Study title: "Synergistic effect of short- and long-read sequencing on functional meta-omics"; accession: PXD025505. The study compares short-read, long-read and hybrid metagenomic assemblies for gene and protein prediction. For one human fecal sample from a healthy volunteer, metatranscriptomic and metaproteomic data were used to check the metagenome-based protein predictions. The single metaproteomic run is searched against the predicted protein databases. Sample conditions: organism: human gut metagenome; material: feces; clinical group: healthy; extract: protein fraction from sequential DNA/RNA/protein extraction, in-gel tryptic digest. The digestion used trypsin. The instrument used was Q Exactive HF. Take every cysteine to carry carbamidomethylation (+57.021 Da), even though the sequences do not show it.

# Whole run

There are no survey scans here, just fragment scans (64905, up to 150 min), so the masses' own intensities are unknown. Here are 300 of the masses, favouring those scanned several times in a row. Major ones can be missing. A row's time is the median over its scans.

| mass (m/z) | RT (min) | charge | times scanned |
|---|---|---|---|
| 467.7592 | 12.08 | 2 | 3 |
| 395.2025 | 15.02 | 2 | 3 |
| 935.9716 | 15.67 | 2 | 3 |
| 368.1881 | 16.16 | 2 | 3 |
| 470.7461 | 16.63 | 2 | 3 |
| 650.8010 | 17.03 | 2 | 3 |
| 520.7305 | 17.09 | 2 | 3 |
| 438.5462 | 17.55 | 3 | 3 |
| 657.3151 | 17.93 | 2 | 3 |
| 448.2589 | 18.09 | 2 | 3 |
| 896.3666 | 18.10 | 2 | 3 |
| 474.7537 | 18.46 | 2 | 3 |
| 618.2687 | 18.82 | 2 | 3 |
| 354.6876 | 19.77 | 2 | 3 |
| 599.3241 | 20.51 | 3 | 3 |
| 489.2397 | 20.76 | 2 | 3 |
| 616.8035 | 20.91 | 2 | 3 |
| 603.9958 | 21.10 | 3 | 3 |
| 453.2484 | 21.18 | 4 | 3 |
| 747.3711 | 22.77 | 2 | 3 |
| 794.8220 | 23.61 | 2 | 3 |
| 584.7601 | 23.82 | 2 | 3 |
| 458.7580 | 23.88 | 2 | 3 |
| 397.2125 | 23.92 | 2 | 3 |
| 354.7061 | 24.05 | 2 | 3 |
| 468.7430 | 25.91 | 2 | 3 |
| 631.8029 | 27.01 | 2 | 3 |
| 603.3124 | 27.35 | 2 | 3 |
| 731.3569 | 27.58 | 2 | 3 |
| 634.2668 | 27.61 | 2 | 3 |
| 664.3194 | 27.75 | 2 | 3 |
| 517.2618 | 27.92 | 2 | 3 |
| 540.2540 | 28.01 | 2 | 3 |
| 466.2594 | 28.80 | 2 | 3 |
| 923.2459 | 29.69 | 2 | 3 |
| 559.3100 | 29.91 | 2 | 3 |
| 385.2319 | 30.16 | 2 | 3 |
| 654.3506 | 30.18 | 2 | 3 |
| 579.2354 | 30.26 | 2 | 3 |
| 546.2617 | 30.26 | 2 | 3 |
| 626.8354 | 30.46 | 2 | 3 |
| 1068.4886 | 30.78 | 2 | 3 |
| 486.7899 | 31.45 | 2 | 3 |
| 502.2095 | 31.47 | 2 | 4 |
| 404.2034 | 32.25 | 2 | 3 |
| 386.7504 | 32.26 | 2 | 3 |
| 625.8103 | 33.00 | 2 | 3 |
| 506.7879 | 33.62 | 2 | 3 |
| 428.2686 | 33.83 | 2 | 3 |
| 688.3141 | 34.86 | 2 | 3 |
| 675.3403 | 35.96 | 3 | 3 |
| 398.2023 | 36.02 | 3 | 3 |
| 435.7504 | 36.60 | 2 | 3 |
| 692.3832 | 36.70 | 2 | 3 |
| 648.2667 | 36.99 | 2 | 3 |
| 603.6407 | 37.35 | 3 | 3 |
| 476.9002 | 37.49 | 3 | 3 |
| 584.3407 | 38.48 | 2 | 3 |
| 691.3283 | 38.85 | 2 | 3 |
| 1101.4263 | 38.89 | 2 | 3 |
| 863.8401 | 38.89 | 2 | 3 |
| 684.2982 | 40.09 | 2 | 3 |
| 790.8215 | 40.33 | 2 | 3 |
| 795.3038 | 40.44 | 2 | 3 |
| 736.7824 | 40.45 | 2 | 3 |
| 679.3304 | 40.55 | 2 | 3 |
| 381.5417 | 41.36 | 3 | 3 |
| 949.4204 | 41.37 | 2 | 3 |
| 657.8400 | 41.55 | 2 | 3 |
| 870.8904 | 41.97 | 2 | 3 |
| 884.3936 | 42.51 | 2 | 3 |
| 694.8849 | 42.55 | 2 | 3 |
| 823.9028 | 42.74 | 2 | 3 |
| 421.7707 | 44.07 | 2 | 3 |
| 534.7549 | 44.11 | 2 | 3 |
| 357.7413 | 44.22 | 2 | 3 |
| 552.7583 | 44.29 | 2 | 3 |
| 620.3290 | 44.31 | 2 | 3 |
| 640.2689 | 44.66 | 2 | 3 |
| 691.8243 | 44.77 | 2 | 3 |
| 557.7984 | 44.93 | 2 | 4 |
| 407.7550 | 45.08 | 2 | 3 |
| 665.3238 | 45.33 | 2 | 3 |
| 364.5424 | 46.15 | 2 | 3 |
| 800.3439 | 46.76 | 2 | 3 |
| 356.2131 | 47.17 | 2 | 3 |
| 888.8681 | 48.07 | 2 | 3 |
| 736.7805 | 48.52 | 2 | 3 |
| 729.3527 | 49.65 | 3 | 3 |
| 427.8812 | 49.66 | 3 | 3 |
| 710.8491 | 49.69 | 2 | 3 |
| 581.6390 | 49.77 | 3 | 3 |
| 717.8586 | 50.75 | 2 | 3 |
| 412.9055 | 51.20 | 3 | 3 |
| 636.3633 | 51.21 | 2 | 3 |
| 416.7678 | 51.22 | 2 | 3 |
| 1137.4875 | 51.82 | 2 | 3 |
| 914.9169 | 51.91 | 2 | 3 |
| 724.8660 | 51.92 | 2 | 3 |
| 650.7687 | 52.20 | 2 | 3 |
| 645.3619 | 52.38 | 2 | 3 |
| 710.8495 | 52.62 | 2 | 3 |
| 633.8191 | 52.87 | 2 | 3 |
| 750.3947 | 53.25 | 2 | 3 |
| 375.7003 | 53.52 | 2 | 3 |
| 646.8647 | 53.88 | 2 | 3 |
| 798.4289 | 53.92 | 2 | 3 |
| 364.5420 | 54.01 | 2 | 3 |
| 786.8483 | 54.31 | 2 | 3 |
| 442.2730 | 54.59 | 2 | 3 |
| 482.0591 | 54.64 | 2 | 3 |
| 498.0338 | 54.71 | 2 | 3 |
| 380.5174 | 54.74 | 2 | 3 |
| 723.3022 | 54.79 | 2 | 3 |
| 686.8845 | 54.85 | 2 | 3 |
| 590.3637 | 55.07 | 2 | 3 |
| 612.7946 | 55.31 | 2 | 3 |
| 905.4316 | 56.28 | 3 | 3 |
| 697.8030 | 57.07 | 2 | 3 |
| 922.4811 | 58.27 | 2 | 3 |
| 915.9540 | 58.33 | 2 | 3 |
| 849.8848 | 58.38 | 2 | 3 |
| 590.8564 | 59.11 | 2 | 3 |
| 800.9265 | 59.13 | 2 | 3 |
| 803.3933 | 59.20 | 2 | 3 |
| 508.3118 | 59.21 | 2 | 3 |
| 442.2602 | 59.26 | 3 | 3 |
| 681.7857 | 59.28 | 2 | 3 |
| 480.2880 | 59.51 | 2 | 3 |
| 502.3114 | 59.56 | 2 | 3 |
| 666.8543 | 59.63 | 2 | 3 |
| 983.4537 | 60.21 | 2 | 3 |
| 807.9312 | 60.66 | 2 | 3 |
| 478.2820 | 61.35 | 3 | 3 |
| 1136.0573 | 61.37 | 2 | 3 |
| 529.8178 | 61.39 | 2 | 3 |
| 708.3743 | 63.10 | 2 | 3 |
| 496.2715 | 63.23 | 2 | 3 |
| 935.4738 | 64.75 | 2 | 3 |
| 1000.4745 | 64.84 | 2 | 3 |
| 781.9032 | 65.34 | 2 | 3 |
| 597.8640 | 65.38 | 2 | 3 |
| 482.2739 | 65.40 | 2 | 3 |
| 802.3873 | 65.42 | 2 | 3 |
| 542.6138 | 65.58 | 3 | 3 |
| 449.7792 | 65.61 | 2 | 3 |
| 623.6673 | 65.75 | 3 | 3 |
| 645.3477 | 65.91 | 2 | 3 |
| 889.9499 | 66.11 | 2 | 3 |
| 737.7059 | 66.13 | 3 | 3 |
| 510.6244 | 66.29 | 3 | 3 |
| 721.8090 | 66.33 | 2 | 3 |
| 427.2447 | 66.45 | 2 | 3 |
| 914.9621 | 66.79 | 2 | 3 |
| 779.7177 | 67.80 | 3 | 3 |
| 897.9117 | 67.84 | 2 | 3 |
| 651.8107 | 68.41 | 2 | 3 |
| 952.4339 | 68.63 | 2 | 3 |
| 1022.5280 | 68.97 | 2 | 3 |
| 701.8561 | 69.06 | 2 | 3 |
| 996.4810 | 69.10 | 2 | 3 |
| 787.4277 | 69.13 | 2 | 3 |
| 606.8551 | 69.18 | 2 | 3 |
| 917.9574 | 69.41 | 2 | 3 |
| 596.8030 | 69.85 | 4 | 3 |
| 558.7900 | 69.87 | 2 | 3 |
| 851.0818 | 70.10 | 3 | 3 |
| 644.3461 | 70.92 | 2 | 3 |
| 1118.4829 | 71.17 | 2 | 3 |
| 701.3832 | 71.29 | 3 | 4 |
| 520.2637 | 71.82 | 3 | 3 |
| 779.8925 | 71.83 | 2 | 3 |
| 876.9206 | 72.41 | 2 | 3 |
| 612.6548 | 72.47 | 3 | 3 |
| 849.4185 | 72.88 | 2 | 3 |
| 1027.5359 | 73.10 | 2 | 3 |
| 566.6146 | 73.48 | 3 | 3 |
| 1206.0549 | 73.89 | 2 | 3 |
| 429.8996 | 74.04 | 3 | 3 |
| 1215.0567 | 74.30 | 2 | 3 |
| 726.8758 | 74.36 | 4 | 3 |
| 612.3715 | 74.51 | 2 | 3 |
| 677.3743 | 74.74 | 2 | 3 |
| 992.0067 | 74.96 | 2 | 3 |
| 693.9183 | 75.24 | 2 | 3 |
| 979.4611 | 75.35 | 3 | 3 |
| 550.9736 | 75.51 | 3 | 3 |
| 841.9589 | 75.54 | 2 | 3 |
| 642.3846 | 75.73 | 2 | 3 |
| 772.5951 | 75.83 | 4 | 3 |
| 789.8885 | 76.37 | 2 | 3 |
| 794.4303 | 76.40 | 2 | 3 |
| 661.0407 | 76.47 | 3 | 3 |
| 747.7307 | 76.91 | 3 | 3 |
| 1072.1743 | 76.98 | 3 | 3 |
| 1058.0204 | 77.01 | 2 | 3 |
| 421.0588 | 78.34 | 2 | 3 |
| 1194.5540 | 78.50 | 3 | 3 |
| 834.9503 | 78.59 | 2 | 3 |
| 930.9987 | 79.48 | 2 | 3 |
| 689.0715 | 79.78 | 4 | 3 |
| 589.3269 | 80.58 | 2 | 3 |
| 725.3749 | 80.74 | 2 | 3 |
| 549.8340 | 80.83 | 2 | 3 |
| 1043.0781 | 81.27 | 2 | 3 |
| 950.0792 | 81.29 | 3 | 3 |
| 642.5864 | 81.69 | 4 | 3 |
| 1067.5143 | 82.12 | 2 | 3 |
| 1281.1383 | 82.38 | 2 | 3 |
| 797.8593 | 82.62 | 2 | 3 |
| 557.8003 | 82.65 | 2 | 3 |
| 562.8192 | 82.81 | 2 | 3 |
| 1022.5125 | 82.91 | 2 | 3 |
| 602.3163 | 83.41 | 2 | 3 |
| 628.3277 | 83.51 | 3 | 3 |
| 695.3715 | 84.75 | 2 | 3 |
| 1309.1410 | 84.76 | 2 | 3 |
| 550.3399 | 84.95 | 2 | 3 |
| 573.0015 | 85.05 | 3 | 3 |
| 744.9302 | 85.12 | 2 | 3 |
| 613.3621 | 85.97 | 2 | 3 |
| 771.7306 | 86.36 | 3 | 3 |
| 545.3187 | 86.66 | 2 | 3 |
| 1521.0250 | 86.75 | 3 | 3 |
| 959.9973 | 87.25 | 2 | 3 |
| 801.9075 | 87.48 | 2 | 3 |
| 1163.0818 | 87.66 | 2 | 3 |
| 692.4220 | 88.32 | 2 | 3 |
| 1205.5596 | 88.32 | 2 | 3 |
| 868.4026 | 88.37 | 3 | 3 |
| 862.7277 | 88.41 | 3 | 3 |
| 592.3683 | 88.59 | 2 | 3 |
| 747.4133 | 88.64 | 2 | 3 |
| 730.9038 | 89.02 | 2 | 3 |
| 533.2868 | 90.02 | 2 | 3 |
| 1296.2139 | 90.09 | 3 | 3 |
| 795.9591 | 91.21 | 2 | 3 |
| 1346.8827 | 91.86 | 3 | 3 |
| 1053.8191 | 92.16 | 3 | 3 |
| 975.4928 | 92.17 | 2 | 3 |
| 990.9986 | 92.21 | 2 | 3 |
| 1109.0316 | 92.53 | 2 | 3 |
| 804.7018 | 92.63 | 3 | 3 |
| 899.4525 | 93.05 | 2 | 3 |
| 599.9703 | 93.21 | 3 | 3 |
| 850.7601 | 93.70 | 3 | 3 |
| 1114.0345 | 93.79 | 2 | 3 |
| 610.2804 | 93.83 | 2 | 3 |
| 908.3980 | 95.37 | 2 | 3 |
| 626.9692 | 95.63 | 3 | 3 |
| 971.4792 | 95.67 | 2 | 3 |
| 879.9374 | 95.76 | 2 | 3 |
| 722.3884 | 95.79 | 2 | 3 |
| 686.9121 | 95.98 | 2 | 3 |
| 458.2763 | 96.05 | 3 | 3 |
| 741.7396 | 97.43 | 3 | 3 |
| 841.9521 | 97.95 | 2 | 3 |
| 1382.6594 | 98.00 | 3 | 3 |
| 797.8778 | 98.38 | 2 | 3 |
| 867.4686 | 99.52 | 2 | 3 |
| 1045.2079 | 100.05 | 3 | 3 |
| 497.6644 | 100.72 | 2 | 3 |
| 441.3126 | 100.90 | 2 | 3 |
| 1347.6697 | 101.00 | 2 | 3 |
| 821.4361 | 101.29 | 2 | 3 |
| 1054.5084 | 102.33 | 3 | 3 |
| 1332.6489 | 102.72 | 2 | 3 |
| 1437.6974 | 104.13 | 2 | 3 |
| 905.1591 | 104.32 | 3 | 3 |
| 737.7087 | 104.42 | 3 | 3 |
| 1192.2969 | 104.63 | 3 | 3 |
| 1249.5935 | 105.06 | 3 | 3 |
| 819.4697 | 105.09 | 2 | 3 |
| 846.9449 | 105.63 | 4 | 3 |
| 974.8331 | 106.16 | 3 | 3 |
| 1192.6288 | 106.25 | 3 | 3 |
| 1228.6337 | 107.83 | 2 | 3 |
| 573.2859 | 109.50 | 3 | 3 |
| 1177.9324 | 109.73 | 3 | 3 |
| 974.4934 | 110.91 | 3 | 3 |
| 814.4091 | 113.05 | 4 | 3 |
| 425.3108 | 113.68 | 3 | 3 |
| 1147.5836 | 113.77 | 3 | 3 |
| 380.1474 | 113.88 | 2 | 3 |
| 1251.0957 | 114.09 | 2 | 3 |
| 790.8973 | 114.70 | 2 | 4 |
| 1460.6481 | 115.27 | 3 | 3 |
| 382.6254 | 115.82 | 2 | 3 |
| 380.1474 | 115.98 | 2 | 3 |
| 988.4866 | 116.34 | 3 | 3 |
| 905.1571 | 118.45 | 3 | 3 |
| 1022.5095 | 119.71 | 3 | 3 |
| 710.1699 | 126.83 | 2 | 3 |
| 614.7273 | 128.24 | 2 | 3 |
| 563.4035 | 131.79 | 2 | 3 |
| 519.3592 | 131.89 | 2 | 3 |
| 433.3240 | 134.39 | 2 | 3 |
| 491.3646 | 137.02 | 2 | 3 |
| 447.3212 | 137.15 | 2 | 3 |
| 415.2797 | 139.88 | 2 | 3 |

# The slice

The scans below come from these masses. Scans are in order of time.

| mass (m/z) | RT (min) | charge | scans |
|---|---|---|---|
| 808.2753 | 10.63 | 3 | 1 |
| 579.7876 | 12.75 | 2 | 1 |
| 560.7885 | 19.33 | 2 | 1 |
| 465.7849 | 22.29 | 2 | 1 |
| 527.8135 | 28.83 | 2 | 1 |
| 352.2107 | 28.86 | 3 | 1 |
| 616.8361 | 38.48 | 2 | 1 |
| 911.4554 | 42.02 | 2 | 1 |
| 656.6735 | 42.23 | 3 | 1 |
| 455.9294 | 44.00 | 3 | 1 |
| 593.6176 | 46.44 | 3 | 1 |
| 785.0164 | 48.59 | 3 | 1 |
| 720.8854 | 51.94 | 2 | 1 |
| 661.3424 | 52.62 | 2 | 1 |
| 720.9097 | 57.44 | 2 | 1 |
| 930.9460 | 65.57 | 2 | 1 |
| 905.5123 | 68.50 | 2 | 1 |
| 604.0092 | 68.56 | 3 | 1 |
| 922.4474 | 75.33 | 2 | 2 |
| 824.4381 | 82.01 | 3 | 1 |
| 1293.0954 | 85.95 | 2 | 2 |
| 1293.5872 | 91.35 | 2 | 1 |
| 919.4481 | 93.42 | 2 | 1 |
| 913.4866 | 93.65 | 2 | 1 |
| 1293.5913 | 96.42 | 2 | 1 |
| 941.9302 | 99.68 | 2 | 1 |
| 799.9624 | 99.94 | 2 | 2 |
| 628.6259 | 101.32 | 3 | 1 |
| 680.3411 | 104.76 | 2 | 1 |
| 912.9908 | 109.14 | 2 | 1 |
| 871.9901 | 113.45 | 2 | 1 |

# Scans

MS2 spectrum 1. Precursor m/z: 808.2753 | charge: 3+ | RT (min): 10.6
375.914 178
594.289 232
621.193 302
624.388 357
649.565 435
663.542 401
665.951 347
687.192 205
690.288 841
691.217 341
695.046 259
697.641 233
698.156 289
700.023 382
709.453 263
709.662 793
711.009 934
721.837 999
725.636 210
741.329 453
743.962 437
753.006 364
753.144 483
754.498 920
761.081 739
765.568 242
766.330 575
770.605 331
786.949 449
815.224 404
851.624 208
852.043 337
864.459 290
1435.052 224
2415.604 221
Interpretation: no peptide assigned

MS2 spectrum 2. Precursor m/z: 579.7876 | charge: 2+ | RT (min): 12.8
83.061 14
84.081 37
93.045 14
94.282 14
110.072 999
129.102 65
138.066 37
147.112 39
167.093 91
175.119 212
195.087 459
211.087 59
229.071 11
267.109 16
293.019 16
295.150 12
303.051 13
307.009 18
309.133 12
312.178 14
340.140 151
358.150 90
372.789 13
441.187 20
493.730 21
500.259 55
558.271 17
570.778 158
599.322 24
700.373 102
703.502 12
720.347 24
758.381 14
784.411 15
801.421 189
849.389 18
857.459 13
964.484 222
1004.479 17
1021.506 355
Interpretation: HGYTTVTSHR
Conf.: 0.99
Peak identities:
imm H: 110.072
a2: 167.093
y1: 175.119
b2: 195.087
y2-NH3: 295.150
y2: 312.178
b3-H2O: 340.140
b3: 358.150
b4-H2O: 441.187
y4: 500.259
parent-H2O++: 570.778
y5: 599.322
y6: 700.373
y7: 801.421
y8: 964.484
y9-NH3: 1004.479
y9: 1021.506

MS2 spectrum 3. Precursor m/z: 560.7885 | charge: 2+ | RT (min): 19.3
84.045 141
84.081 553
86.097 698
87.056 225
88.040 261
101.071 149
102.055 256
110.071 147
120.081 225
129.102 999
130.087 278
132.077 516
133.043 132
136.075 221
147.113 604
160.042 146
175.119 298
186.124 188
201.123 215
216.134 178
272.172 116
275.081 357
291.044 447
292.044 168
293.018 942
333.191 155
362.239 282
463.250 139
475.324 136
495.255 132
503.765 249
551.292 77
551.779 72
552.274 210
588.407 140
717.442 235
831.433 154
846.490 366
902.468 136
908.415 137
Interpretation: NCEELLSKK
Conf.: 0.99
Peak identities:
imm E-H2O: 84.045
imm K-NH3: 84.081
imm L/I: 86.097
a1: 87.056
imm E: 102.055
y1-H2O: 129.102
y1-NH3: 130.087
imm C(cam): 133.043
y1: 147.113
b2: 275.081
y3: 362.239
y4: 475.324
y8-NH3++: 495.255
y8++: 503.765
parent-H2O++: 551.779
parent-NH3++: 552.274
y5: 588.407
y6: 717.442
y7: 846.490

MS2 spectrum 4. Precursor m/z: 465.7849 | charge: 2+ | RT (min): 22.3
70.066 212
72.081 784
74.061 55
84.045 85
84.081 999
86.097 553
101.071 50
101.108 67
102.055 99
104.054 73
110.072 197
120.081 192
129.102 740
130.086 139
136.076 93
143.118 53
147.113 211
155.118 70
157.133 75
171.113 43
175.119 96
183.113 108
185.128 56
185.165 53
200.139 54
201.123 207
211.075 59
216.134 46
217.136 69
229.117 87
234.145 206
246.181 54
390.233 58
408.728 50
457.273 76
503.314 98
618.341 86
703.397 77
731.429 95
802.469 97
Interpretation: KAIDLGVSK
Conf.: 0.99
Peak identities:
imm V: 72.081
imm K-NH3: 84.081
imm L/I: 86.097
a1: 101.108
y1-H2O: 129.102
y1-NH3: 130.086
internal LG-CO: 143.118
y1: 147.113
internal AI-CO: 157.133
internal LG: 171.113
b2-NH3: 183.113
internal AI: 185.128
b2: 200.139
internal ID-CO: 201.123
y2-H2O: 216.134
internal ID: 229.117
y2: 234.145
y4: 390.233
parent-NH3++: 457.273
y5: 503.314
y6: 618.341
y7: 731.429
y8: 802.469

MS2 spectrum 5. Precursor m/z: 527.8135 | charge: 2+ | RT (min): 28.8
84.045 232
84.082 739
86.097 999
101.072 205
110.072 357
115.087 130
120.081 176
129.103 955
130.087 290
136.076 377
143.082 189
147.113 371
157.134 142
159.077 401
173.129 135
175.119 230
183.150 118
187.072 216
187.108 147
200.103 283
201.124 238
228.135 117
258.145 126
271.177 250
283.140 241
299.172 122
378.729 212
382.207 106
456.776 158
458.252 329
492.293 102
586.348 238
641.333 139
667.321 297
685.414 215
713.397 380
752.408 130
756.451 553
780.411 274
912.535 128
Interpretation: AAGVAVKPWR
Conf.: 0.99
Peak identities:
imm K-NH3: 84.082
a2: 115.087
b2: 143.082
y1: 175.119
b3: 200.103
internal AGV: 228.135
a4: 271.177
b4: 299.172
y6++: 378.729
y8++: 456.776
y3: 458.252
y9++: 492.293
y4: 586.348
y5: 685.414
y6: 756.451
y8: 912.535

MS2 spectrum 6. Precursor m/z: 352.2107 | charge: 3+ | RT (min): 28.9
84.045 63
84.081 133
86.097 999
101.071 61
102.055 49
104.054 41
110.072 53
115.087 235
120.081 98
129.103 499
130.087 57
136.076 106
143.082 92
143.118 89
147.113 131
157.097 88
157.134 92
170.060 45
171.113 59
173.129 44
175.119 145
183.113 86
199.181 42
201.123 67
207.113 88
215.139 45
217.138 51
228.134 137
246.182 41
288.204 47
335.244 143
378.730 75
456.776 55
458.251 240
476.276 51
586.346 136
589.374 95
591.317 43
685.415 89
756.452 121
The same neutral mass as scan 5, in a different charge state and at about the same time. Shared peaks include scan 5's b2, y1, y3, y4, y5, y6, y6++ and y8++.
Interpretation: AAGVAVKPWR
Conf.: 0.99
Peak identities:
imm K-NH3: 84.081
a2: 115.087
b2: 143.082
y1: 175.119
internal AGV: 228.134
y6++: 378.730
y8++: 456.776
y3: 458.251
y4: 586.346
y5: 685.415
y6: 756.452

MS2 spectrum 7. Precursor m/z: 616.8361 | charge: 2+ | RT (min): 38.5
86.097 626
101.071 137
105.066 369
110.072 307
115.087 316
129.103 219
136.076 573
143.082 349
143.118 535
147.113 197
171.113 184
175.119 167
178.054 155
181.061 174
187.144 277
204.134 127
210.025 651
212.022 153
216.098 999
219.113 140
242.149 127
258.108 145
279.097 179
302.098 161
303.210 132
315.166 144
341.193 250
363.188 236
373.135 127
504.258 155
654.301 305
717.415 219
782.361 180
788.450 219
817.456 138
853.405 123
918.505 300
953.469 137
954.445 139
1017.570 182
Interpretation: SQVTSLLYHGK
Conf.: 0.99
Peak identities:
imm L/I: 86.097
imm Q: 101.071
imm H: 110.072
y1-H2O: 129.103
imm Y: 136.076
y1: 147.113
y2: 204.134
b2: 216.098
b3: 315.166
y3: 341.193
y4: 504.258
y7: 817.456
y8: 918.505
y9: 1017.570

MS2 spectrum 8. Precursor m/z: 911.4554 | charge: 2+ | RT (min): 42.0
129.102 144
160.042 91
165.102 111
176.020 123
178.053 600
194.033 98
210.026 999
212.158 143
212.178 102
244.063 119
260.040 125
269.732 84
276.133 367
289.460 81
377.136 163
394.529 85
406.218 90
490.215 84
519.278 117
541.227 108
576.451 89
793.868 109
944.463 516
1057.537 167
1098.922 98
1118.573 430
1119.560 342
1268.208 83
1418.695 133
Interpretation: FQQTM(ox)ILPDNVDKEK
Conf.: 0.90
Peak identities:
y1-H2O: 129.102
b2: 276.133
y4: 519.278
y8: 944.463
y9: 1057.537
y12: 1418.695

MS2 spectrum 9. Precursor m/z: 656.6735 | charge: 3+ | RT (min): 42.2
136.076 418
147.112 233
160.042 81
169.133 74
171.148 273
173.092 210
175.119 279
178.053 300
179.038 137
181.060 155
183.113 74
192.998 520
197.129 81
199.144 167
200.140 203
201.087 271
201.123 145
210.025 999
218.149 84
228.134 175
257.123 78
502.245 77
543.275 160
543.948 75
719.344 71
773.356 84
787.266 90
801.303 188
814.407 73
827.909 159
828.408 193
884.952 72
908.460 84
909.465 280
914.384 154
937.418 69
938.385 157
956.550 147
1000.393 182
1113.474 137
Interpretation: AEIGEHDADISKEEILAK
Conf.: 0.75
Peak identities:
y1: 147.112
a2: 173.092
y2-H2O: 200.140
b2: 201.087
y2-NH3: 201.123
y2: 218.149
y15++: 827.909
y15++ isotope: 828.408
b9: 938.385

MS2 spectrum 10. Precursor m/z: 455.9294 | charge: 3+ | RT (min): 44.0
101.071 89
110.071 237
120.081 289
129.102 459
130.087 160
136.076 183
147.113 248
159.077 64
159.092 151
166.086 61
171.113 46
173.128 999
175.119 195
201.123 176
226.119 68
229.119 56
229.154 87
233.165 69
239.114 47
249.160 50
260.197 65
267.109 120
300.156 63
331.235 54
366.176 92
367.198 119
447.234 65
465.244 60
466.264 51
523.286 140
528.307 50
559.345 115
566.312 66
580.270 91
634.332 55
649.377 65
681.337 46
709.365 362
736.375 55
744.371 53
Interpretation: HEVVDKVVEALK
Conf.: 0.99
Peak identities:
imm H: 110.071
y1-H2O: 129.102
y1-NH3: 130.087
y1: 147.113
a2: 239.114
y2: 260.197
b2: 267.109
internal VEA: 300.156
y3: 331.235
b3: 366.176
b4-H2O: 447.234
b4: 465.244
y5: 559.345
b5: 580.270

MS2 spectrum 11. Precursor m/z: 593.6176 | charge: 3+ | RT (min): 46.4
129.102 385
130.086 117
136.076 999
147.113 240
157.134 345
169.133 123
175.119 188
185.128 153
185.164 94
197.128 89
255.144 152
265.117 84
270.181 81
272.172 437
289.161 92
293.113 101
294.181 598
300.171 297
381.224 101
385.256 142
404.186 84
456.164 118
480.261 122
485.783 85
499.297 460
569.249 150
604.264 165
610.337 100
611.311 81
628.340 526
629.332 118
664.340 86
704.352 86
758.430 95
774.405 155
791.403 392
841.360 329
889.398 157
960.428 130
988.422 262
Interpretation: ACSHITGGGFYENIPR
Conf.: 0.90
Peak identities:
imm Y: 136.076
y1: 175.119
y2-NH3: 255.144
internal YE-CO: 265.117
y2: 272.172
internal YE: 293.113
y3: 385.256
b4: 456.164
y4: 499.297
b5: 569.249
y5-NH3: 611.311
y5: 628.340
y6: 791.403
b9: 841.360
a10: 960.428
b10: 988.422

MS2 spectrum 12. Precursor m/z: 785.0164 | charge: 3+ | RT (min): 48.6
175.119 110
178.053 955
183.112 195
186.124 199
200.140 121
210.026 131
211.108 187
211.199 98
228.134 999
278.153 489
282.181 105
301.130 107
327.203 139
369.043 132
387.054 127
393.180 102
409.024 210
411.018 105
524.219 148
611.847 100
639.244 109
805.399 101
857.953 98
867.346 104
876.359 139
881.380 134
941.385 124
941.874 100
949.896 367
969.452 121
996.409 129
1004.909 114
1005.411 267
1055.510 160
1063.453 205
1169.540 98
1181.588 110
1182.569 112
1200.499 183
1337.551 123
Interpretation: INVQFNNGEHGFDNKDMDMK
Conf.: 0.99
Peak identities:
a2: 200.140
b2-NH3: 211.108
b2: 228.134
y2: 278.153
b3: 327.203
y3: 393.180
y4: 524.219
y5: 639.244
y15-H2O++: 867.346
y15++: 876.359
y7: 881.380
y16-NH3++: 941.385
y16++: 949.896
y8: 996.409
y17-H2O++: 1004.909
y17-NH3++: 1005.411
y18++: 1063.453
y10: 1200.499
y11: 1337.551

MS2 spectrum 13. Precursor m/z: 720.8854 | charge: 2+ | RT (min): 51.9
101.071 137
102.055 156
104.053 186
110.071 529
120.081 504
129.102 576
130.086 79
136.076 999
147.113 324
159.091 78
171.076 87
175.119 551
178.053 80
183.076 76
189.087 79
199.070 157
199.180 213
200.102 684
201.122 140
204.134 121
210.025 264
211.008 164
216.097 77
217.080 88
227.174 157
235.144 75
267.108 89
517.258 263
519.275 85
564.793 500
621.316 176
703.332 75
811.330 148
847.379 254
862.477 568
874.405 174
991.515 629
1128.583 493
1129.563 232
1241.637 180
Interpretation: AQIHEGFQELLR
Conf.: 0.90
Peak identities:
imm Q: 101.071
imm E: 102.055
imm H: 110.071
imm F: 120.081
y1: 175.119
b2-NH3: 183.076
internal LL-CO: 199.180
b2: 200.102
internal LL: 227.174
internal HE: 267.108
y9++: 564.793
y7: 862.477
y8: 991.515
y9: 1128.583

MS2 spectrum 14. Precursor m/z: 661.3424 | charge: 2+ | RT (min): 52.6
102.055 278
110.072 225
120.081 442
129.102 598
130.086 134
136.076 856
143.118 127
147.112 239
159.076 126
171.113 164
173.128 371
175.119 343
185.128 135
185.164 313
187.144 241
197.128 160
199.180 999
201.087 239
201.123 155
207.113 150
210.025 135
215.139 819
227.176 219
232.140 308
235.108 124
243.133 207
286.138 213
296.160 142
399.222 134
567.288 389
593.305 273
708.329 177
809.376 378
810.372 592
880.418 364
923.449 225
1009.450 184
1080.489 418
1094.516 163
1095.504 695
Interpretation: LIGDLGADGATYR
Conf.: 0.90
Peak identities:
imm Y: 136.076
y1: 175.119
a2: 199.180
b2: 227.176
internal IGD: 286.138
b4: 399.222
y5: 567.288
y8: 810.372
y9: 923.449
y11: 1095.504

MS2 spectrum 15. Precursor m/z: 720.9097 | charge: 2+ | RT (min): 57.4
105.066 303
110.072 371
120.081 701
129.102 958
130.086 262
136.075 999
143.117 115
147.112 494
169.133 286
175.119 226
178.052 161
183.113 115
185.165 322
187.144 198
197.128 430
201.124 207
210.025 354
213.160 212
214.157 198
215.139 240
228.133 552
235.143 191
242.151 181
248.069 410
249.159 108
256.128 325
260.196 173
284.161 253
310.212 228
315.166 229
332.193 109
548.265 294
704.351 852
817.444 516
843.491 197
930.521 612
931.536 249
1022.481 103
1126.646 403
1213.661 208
Interpretation: LNSPVILGVSEGAGK
Conf.: 0.99
Peak identities:
y1-H2O: 129.102
y1-NH3: 130.086
y1: 147.112
b2: 228.133
internal SPV: 284.161
internal PVI: 310.212
b3: 315.166
y4: 332.193
y6: 548.265
y8: 704.351
y9: 817.444
y10: 930.521
y12: 1126.646
y13: 1213.661

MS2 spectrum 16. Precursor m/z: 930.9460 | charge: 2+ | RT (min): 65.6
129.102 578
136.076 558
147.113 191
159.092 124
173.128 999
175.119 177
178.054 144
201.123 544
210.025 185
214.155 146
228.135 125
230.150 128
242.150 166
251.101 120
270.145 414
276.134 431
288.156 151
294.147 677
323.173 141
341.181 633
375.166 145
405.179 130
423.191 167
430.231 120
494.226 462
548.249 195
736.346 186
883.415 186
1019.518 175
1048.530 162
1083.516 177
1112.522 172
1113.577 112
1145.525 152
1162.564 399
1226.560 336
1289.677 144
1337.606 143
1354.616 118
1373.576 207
Interpretation: SISAFQNTQFELAEM(ox)K picked at isotope +1
Conf.: 0.99
Peak identities:
y1-H2O: 129.102
y1: 147.113
a2: 173.128
b2: 201.123
y2-CH4SO: 230.150
b3-H2O: 270.145
y2-H2O: 276.134
b3: 288.156
y2: 294.147
b4-H2O: 341.181
y3-H2O: 405.179
y3: 423.191
y4-CH4SO: 430.231
y4: 494.226
y9-NH3++: 548.249
y6: 736.346
y7: 883.415
y9-CH4SO: 1048.530
y9: 1112.522
y10-CH4SO: 1162.564
y10: 1226.560
y11-NH3: 1337.606
y11: 1354.616

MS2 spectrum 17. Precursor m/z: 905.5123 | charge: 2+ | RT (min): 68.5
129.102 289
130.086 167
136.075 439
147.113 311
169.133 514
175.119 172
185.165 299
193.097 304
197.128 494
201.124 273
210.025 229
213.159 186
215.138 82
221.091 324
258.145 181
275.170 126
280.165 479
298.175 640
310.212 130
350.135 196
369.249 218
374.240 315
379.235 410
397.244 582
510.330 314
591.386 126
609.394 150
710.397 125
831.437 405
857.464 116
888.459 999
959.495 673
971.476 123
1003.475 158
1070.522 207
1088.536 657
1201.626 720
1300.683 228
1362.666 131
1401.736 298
Interpretation: VIPVTVIEAGPCTVVQK
Conf.: 0.99
Peak identities:
y1-H2O: 129.102
y1-NH3: 130.086
y1: 147.113
internal PV-CO: 169.133
a2: 185.165
internal PV: 197.128
internal VT: 201.124
b2: 213.159
y2-NH3: 258.145
y2: 275.170
internal PVT-H2O: 280.165
internal PVT: 298.175
b3: 310.212
y3: 374.240
internal PVTV: 397.244
b5: 510.330
b6-H2O: 591.386
b6: 609.394
y7: 831.437
y8: 888.459
y9: 959.495
y10-H2O: 1070.522
y10: 1088.536
y11: 1201.626
y12: 1300.683
y13: 1401.736

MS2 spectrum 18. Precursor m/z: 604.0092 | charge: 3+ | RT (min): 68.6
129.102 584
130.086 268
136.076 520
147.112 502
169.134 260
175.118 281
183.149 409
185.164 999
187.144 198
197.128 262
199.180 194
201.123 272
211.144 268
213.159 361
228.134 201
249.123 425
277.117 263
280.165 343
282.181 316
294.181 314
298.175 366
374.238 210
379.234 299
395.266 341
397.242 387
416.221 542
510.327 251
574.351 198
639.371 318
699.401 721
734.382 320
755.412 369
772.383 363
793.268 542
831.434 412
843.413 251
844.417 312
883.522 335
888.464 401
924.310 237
Same neutral mass as scan 17, at another charge and at about the same time. The peaks in common include scan 17's b2, b5, y1, y3, y7 and y8.
Interpretation: VIPVTVIEAGPCTVVQK
Conf.: 0.99
Peak identities:
y1-H2O: 129.102
y1-NH3: 130.086
y1: 147.112
a2: 185.164
b2: 213.159
internal PVT-H2O: 280.165
internal PVT: 298.175
y3: 374.238
internal PVTV: 397.242
y7++: 416.221
b5: 510.327
y5: 574.351
internal PVTVIE: 639.371
y6: 734.382
y7: 831.434
y8: 888.464

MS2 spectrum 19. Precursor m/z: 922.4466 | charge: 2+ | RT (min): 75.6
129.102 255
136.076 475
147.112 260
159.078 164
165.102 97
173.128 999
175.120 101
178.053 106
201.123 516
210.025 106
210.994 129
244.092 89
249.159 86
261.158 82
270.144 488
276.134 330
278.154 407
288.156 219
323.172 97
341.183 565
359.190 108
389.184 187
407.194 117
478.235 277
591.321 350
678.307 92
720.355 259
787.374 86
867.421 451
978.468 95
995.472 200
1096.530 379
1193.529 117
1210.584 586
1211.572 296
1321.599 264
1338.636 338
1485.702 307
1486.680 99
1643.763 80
Interpretation: SISAFQNTQFELAEMK
Conf.: 0.99
Peak identities:
y1-H2O: 129.102
y1: 147.112
internal SA: 159.078
a2: 173.128
b2: 201.123
b3-H2O: 270.144
internal FQ: 276.134
y2: 278.154
b3: 288.156
b4-H2O: 341.183
b4: 359.190
y3-H2O: 389.184
y3: 407.194
y4: 478.235
y5: 591.321
y6: 720.355
y7: 867.421
y8-NH3: 978.468
y8: 995.472
y9: 1096.530
y10-NH3: 1193.529
y10: 1210.584
y11-NH3: 1321.599
y11: 1338.636
y12: 1485.702
y14: 1643.763

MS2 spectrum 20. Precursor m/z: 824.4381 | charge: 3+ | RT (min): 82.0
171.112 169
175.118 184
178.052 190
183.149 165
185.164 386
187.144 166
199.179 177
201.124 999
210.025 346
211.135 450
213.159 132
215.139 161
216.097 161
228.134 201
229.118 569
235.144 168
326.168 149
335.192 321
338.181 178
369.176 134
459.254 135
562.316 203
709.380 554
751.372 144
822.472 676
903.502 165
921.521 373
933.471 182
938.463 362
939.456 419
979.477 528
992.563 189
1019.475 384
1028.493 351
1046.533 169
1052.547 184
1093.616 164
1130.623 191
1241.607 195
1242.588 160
Interpretation: VENYKELGLNSETAVLFNITSK picked at isotope +2
Conf.: 0.85
Peak identities:
a2: 201.124
b2: 229.118
y3: 335.192
y5: 562.316
y6: 709.380
y7: 822.472
y8: 921.521
b8: 933.471
y9: 992.563
b9: 1046.533
y10: 1093.616

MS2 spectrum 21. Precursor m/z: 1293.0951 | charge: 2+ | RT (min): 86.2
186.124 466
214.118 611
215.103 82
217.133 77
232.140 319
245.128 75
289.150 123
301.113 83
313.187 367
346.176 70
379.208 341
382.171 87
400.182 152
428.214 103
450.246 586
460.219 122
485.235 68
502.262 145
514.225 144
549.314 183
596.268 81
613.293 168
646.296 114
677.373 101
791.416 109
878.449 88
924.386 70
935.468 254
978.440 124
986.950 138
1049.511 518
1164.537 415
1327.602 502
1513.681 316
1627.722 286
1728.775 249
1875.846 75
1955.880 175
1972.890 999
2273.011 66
Interpretation: NVVDGQPFTNWYDNGSNQVAFGR
Conf.: 0.99
Peak identities:
a2: 186.124
b2: 214.118
internal VD: 215.103
internal PF-CO: 217.133
y2: 232.140
internal PF: 245.128
internal DGQ: 301.113
b3: 313.187
internal PFT: 346.176
y3: 379.208
internal VDGQ: 400.182
b4: 428.214
y4: 450.246
internal PFTN: 460.219
b5: 485.235
y5: 549.314
b6-NH3: 596.268
b6: 613.293
internal PFTNW: 646.296
y6: 677.373
y7: 791.416
y8: 878.449
y9: 935.468
y17-NH3++: 978.440
y17++: 986.950
y10: 1049.511
y11: 1164.537
y12: 1327.602
y13: 1513.681
y14: 1627.722
y15: 1728.775
y16: 1875.846
y17-NH3: 1955.880
y17: 1972.890
y20: 2273.011

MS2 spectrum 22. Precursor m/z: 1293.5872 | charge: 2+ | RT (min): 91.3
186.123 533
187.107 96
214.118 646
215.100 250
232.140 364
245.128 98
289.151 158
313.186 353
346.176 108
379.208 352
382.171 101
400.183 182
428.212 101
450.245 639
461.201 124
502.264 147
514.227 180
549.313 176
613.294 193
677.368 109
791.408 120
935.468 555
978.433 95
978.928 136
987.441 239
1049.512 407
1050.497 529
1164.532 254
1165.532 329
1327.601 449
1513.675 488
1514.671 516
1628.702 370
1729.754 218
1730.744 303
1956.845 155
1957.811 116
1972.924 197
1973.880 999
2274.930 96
Against scan 21, the neutral mass is about 0.98 Da heavier. Recurring here: scan 21's y5, y6, y7, y9, y10, y11, y12 and y13. Shifted by that mass, divided by the ion's charge: scan 21's y14 to 1628.702, y15 to 1729.754, y17 to 1973.880, y17++ to 987.441.
Interpretation: NVVDGQPFTN(deam)WYDNGSNQVAFGR
Conf.: 0.98
Peak identities:
a2: 186.123
internal VD-CO: 187.107
b2: 214.118
internal VD: 215.100
y2: 232.140
internal PF: 245.128
b3: 313.186
internal PFT: 346.176
y3: 379.208
internal VDGQ: 400.183
b4: 428.212
y4: 450.245
internal PFTN(deam): 461.201
y5: 549.313
b6: 613.294
y6: 677.368
y7: 791.408
y9: 935.468
y17-H2O++: 978.433
y17-NH3++: 978.928
y17++: 987.441
y10: 1049.512
y11: 1164.532
y11 isotope: 1165.532
y12: 1327.601
y13: 1513.675
y13 isotope: 1514.671
y14: 1628.702
y15: 1729.754
y15 isotope: 1730.744
y17-NH3: 1956.845
y17: 1973.880

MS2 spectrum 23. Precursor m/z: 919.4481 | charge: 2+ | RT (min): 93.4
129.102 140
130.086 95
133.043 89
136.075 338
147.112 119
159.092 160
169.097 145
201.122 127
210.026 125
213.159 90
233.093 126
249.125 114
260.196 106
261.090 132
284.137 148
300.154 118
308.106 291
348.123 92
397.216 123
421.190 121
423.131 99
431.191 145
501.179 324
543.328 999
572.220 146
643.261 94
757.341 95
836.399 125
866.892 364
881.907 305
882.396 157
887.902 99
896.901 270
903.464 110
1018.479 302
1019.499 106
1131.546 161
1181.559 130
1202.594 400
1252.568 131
Interpretation: VDFCIALDSTGDPWIK picked at isotope +1
Conf.: 0.90
Peak identities:
y1-H2O: 129.102
y1-NH3: 130.086
imm C(cam): 133.043
y1: 147.112
imm W: 159.092
y2: 260.196
internal ALD: 300.154
internal FCI: 421.190
internal DFC: 423.131
y4: 543.328
y8: 903.464
y9: 1018.479
y10: 1131.546
y11: 1202.594

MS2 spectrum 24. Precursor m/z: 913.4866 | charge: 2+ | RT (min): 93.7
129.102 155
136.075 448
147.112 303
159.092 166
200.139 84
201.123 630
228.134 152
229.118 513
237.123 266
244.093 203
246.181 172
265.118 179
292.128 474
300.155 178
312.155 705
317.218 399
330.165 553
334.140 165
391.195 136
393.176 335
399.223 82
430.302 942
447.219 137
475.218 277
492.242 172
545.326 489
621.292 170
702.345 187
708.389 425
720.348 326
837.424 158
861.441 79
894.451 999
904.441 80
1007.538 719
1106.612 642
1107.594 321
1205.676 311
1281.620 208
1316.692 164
Interpretation: DLTYQVVLGEYN(deam)LAVK
Conf.: 0.99
Peak identities:
y1-H2O: 129.102
imm Y: 136.075
y1: 147.112
internal QV-CO: 200.139
a2: 201.123
internal QV: 228.134
b2: 229.118
internal TY-CO: 237.123
y2: 246.181
internal TY: 265.118
internal YQ: 292.128
internal LGE: 300.155
b3-H2O: 312.155
y3: 317.218
b3: 330.165
internal YQV: 391.195
internal TYQ: 393.176
internal VLGE: 399.223
y4: 430.302
b4-H2O: 475.218
internal TYQV: 492.242
y5: 545.326
b5: 621.292
b6-H2O: 702.345
y6: 708.389
b6: 720.348
y7: 837.424
y8: 894.451
y9: 1007.538
y10: 1106.612
y11: 1205.676
b11: 1281.620
y12-NH3: 1316.692

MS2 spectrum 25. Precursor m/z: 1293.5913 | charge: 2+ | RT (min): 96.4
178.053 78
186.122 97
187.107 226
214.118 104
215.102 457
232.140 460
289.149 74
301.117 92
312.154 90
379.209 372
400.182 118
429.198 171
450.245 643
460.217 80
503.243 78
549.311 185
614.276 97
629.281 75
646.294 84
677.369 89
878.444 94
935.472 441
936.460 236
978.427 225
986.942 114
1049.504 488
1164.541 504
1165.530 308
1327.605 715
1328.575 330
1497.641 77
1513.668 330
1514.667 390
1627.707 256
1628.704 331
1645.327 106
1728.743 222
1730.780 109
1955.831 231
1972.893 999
Same precursor as scan 22, but 5 min later. A modification may sit on another residue here, which would move the fragments between the two sites. Shared peaks include scan 22's y4, y5, y6, y9, y10, y11, y12 and y13.
Interpretation: N(deam)VVDGQPFTNWYDNGSNQVAFGR
Conf.: 0.95
Peak identities:
a2: 187.107
b2: 215.102
y2: 232.140
y3: 379.209
internal VDGQ: 400.182
b4: 429.198
y4: 450.245
internal PFTN: 460.217
y5: 549.311
b6: 614.276
internal PFTNW: 646.294
y6: 677.369
y8: 878.444
y9: 935.472
y17-NH3++: 978.427
y17++: 986.942
y10: 1049.504
y11: 1164.541
y12: 1327.605
y13: 1513.668
y13 isotope: 1514.667
y14: 1627.707
y14 isotope: 1628.704
y15: 1728.743
y17-NH3: 1955.831
y17: 1972.893

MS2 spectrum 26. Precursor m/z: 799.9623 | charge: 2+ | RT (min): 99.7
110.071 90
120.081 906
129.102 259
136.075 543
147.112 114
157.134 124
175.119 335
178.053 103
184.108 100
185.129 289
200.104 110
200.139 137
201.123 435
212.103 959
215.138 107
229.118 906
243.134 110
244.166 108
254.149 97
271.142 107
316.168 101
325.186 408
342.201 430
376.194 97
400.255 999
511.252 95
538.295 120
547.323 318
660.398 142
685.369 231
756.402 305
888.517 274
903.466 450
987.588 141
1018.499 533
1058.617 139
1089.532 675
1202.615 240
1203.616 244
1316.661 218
Interpretation: VEIAQAVEVLFPGVK
Conf.: 0.99
Peak identities:
imm F: 120.081
y1-H2O: 129.102
y1: 147.112
a2: 201.123
b2: 229.118
internal PGV: 254.149
b3: 342.201
y4: 400.255
y5: 547.323
y8: 888.517
y9: 987.588
y10: 1058.617

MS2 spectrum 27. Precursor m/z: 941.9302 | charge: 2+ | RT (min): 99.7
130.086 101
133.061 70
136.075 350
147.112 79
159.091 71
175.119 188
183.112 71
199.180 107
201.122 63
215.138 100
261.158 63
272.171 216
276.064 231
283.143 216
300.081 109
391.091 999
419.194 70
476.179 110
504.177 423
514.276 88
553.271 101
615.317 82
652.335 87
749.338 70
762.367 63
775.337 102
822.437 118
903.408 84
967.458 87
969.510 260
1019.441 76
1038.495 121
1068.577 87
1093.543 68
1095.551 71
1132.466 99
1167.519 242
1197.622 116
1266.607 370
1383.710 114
Interpretation: DCDLIVEAAFEDMQVK
Conf.: 0.99
Peak identities:
y1-NH3: 130.086
y1: 147.112
b2: 276.064
b3: 391.091
internal EAAF: 419.194
a4: 476.179
b4: 504.177
y6: 749.338
y8: 967.458
y9: 1038.495
y10: 1167.519
y11: 1266.607

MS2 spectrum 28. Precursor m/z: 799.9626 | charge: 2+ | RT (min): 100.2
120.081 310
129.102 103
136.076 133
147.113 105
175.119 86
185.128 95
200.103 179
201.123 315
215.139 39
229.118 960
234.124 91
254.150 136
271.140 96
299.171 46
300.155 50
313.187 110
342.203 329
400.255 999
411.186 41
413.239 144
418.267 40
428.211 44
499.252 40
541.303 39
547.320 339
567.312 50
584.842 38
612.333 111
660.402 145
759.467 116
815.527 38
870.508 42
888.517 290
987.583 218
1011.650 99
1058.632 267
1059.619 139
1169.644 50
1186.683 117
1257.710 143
The same precursor as scan 26. Shared peaks include that scan's b2, b3, y1, y4, y5, y8, y9 and y10.
Interpretation: VEIAQAVEVLFPGVK
Conf.: 0.99
Peak identities:
imm F: 120.081
y1-H2O: 129.102
y1: 147.113
internal IA: 185.128
internal AQ: 200.103
a2: 201.123
b2: 229.118
internal PGV: 254.150
internal AQA: 271.140
internal QAV: 299.171
internal AVE: 300.155
internal IAQ: 313.187
b3: 342.203
y4: 400.255
b4: 413.239
internal QAVE: 428.211
b5: 541.303
y5: 547.320
y11-H2O++: 584.842
b6: 612.333
y6: 660.402
y7: 759.467
y8-H2O: 870.508
y8: 888.517
y9: 987.583
y10: 1058.632
y11-NH3: 1169.644
y11: 1186.683
y12: 1257.710

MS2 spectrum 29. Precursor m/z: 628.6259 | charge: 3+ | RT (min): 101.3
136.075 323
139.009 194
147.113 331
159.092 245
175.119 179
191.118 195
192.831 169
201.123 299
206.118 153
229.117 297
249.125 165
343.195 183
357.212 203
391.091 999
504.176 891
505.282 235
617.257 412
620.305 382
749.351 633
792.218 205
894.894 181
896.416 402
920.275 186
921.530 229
Interpretation: DCDLIVEAAFEDMQVK picked at isotope +1
Conf.: 0.99
Peak identities:
y1: 147.113
internal DL-CO: 201.123
internal DL: 229.117
y3-NH3: 357.212
b3: 391.091
b4: 504.176
y4: 505.282
b5: 617.257
y5: 620.305
y6: 749.351
y7: 896.416

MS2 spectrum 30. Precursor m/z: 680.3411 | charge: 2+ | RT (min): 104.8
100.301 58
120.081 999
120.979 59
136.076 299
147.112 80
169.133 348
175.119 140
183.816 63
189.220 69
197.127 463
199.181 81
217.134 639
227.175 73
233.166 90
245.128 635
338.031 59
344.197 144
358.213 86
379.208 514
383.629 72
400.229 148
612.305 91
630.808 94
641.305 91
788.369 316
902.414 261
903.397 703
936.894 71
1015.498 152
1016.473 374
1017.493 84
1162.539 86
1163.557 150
Interpretation: VPFLN(deam)FFDGFR
Conf.: 0.50
Could also be: VPFIN(deam)FFDGFR (prob. 0.50)
Leucine and isoleucine cannot be told apart here.
Peak identities for the leading candidate:
imm F: 120.081
a2: 169.133
y1: 175.119
b2: 197.127
internal PF-CO: 217.134
internal PF: 245.128
b3: 344.197
internal PFL: 358.213
y3: 379.208
y10++: 630.808
y5: 641.305
y6: 788.369
y7: 903.397
y8: 1016.473
y9: 1163.557

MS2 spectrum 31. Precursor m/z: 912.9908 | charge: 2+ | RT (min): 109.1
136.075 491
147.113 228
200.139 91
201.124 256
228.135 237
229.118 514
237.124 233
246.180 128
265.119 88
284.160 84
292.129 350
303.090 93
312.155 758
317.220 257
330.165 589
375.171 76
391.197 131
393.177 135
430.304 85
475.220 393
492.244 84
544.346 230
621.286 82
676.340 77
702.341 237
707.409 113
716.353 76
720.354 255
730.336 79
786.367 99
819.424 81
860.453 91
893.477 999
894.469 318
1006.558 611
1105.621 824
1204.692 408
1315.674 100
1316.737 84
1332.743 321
Relative to scan 24, this peptide measures about 0.99 Da lighter. Recurring here: that scan's b2, b3, b5, b6, y1, y2, y3 and y4. Moved by the same mass: that scan's y5 to 544.346, y6 to 707.409, y8 to 893.477, y9 to 1006.558, y10 to 1105.621.
Interpretation: DLTYQVVLGEYNLAVK
Conf.: 0.99
Peak identities:
imm Y: 136.075
y1: 147.113
internal QV-CO: 200.139
a2: 201.124
internal QV: 228.135
b2: 229.118
internal TY-CO: 237.124
y2: 246.180
internal TY: 265.119
internal YQ: 292.129
b3-H2O: 312.155
y3: 317.220
b3: 330.165
internal YQV: 391.197
internal TYQ: 393.177
y4: 430.304
b4-H2O: 475.220
internal TYQV: 492.244
y5: 544.346
b5: 621.286
b6-H2O: 702.341
y6: 707.409
b6: 720.354
b7: 819.424
y8: 893.477
y9: 1006.558
y10: 1105.621
y11: 1204.692
y12: 1332.743

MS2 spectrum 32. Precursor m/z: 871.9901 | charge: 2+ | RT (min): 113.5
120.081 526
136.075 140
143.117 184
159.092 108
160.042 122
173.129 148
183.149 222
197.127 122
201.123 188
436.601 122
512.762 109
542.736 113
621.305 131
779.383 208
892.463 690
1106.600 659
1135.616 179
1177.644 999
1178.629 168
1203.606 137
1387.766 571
Interpretation: GIANPIATILSAAMMLR
Conf.: 0.90
Peak identities:
a2: 143.117
internal LS-CO: 173.129
internal LS: 201.123
y5: 621.305
y7: 779.383
y8: 892.463
y10: 1106.600
y11: 1177.644
y13: 1387.766

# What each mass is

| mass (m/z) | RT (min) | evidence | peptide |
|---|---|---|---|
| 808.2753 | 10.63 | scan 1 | no label |
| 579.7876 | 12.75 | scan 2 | HGYTTVTSHR |
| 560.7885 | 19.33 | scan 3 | NCEELLSKK |
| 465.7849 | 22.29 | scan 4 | KAIDLGVSK |
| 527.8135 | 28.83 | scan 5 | AAGVAVKPWR |
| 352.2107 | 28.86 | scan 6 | AAGVAVKPWR |
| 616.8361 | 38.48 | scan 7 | SQVTSLLYHGK |
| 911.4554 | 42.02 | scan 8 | FQQTM(ox)ILPDNVDKEK |
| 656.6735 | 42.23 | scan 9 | AEIGEHDADISKEEILAK (uncertain) |
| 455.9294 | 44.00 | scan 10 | HEVVDKVVEALK |
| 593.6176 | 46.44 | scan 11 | ACSHITGGGFYENIPR |
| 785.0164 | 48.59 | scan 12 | INVQFNNGEHGFDNKDMDMK |
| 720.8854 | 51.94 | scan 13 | AQIHEGFQELLR |
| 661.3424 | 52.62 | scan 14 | LIGDLGADGATYR |
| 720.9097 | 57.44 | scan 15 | LNSPVILGVSEGAGK |
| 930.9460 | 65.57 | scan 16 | SISAFQNTQFELAEM(ox)K picked at isotope +1 |
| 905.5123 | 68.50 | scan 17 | VIPVTVIEAGPCTVVQK |
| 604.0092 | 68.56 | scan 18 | VIPVTVIEAGPCTVVQK |
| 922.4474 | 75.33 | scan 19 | SISAFQNTQFELAEMK |
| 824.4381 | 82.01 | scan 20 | VENYKELGLNSETAVLFNITSK picked at isotope +2 |
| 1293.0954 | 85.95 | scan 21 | NVVDGQPFTNWYDNGSNQVAFGR |
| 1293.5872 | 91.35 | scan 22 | NVVDGQPFTN(deam)WYDNGSNQVAFGR |
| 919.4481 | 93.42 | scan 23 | VDFCIALDSTGDPWIK picked at isotope +1 |
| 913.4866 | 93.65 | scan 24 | DLTYQVVLGEYN(deam)LAVK |
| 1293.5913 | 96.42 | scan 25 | N(deam)VVDGQPFTNWYDNGSNQVAFGR |
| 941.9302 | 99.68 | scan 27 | DCDLIVEAAFEDMQVK |
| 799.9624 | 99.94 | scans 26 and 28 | VEIAQAVEVLFPGVK |
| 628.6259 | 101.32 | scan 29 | DCDLIVEAAFEDMQVK picked at isotope +1 |
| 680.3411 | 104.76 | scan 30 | VPFLN(deam)FFDGFR (I or L uncertain) |
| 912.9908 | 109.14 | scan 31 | DLTYQVVLGEYNLAVK |
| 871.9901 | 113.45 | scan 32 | GIANPIATILSAAMMLR |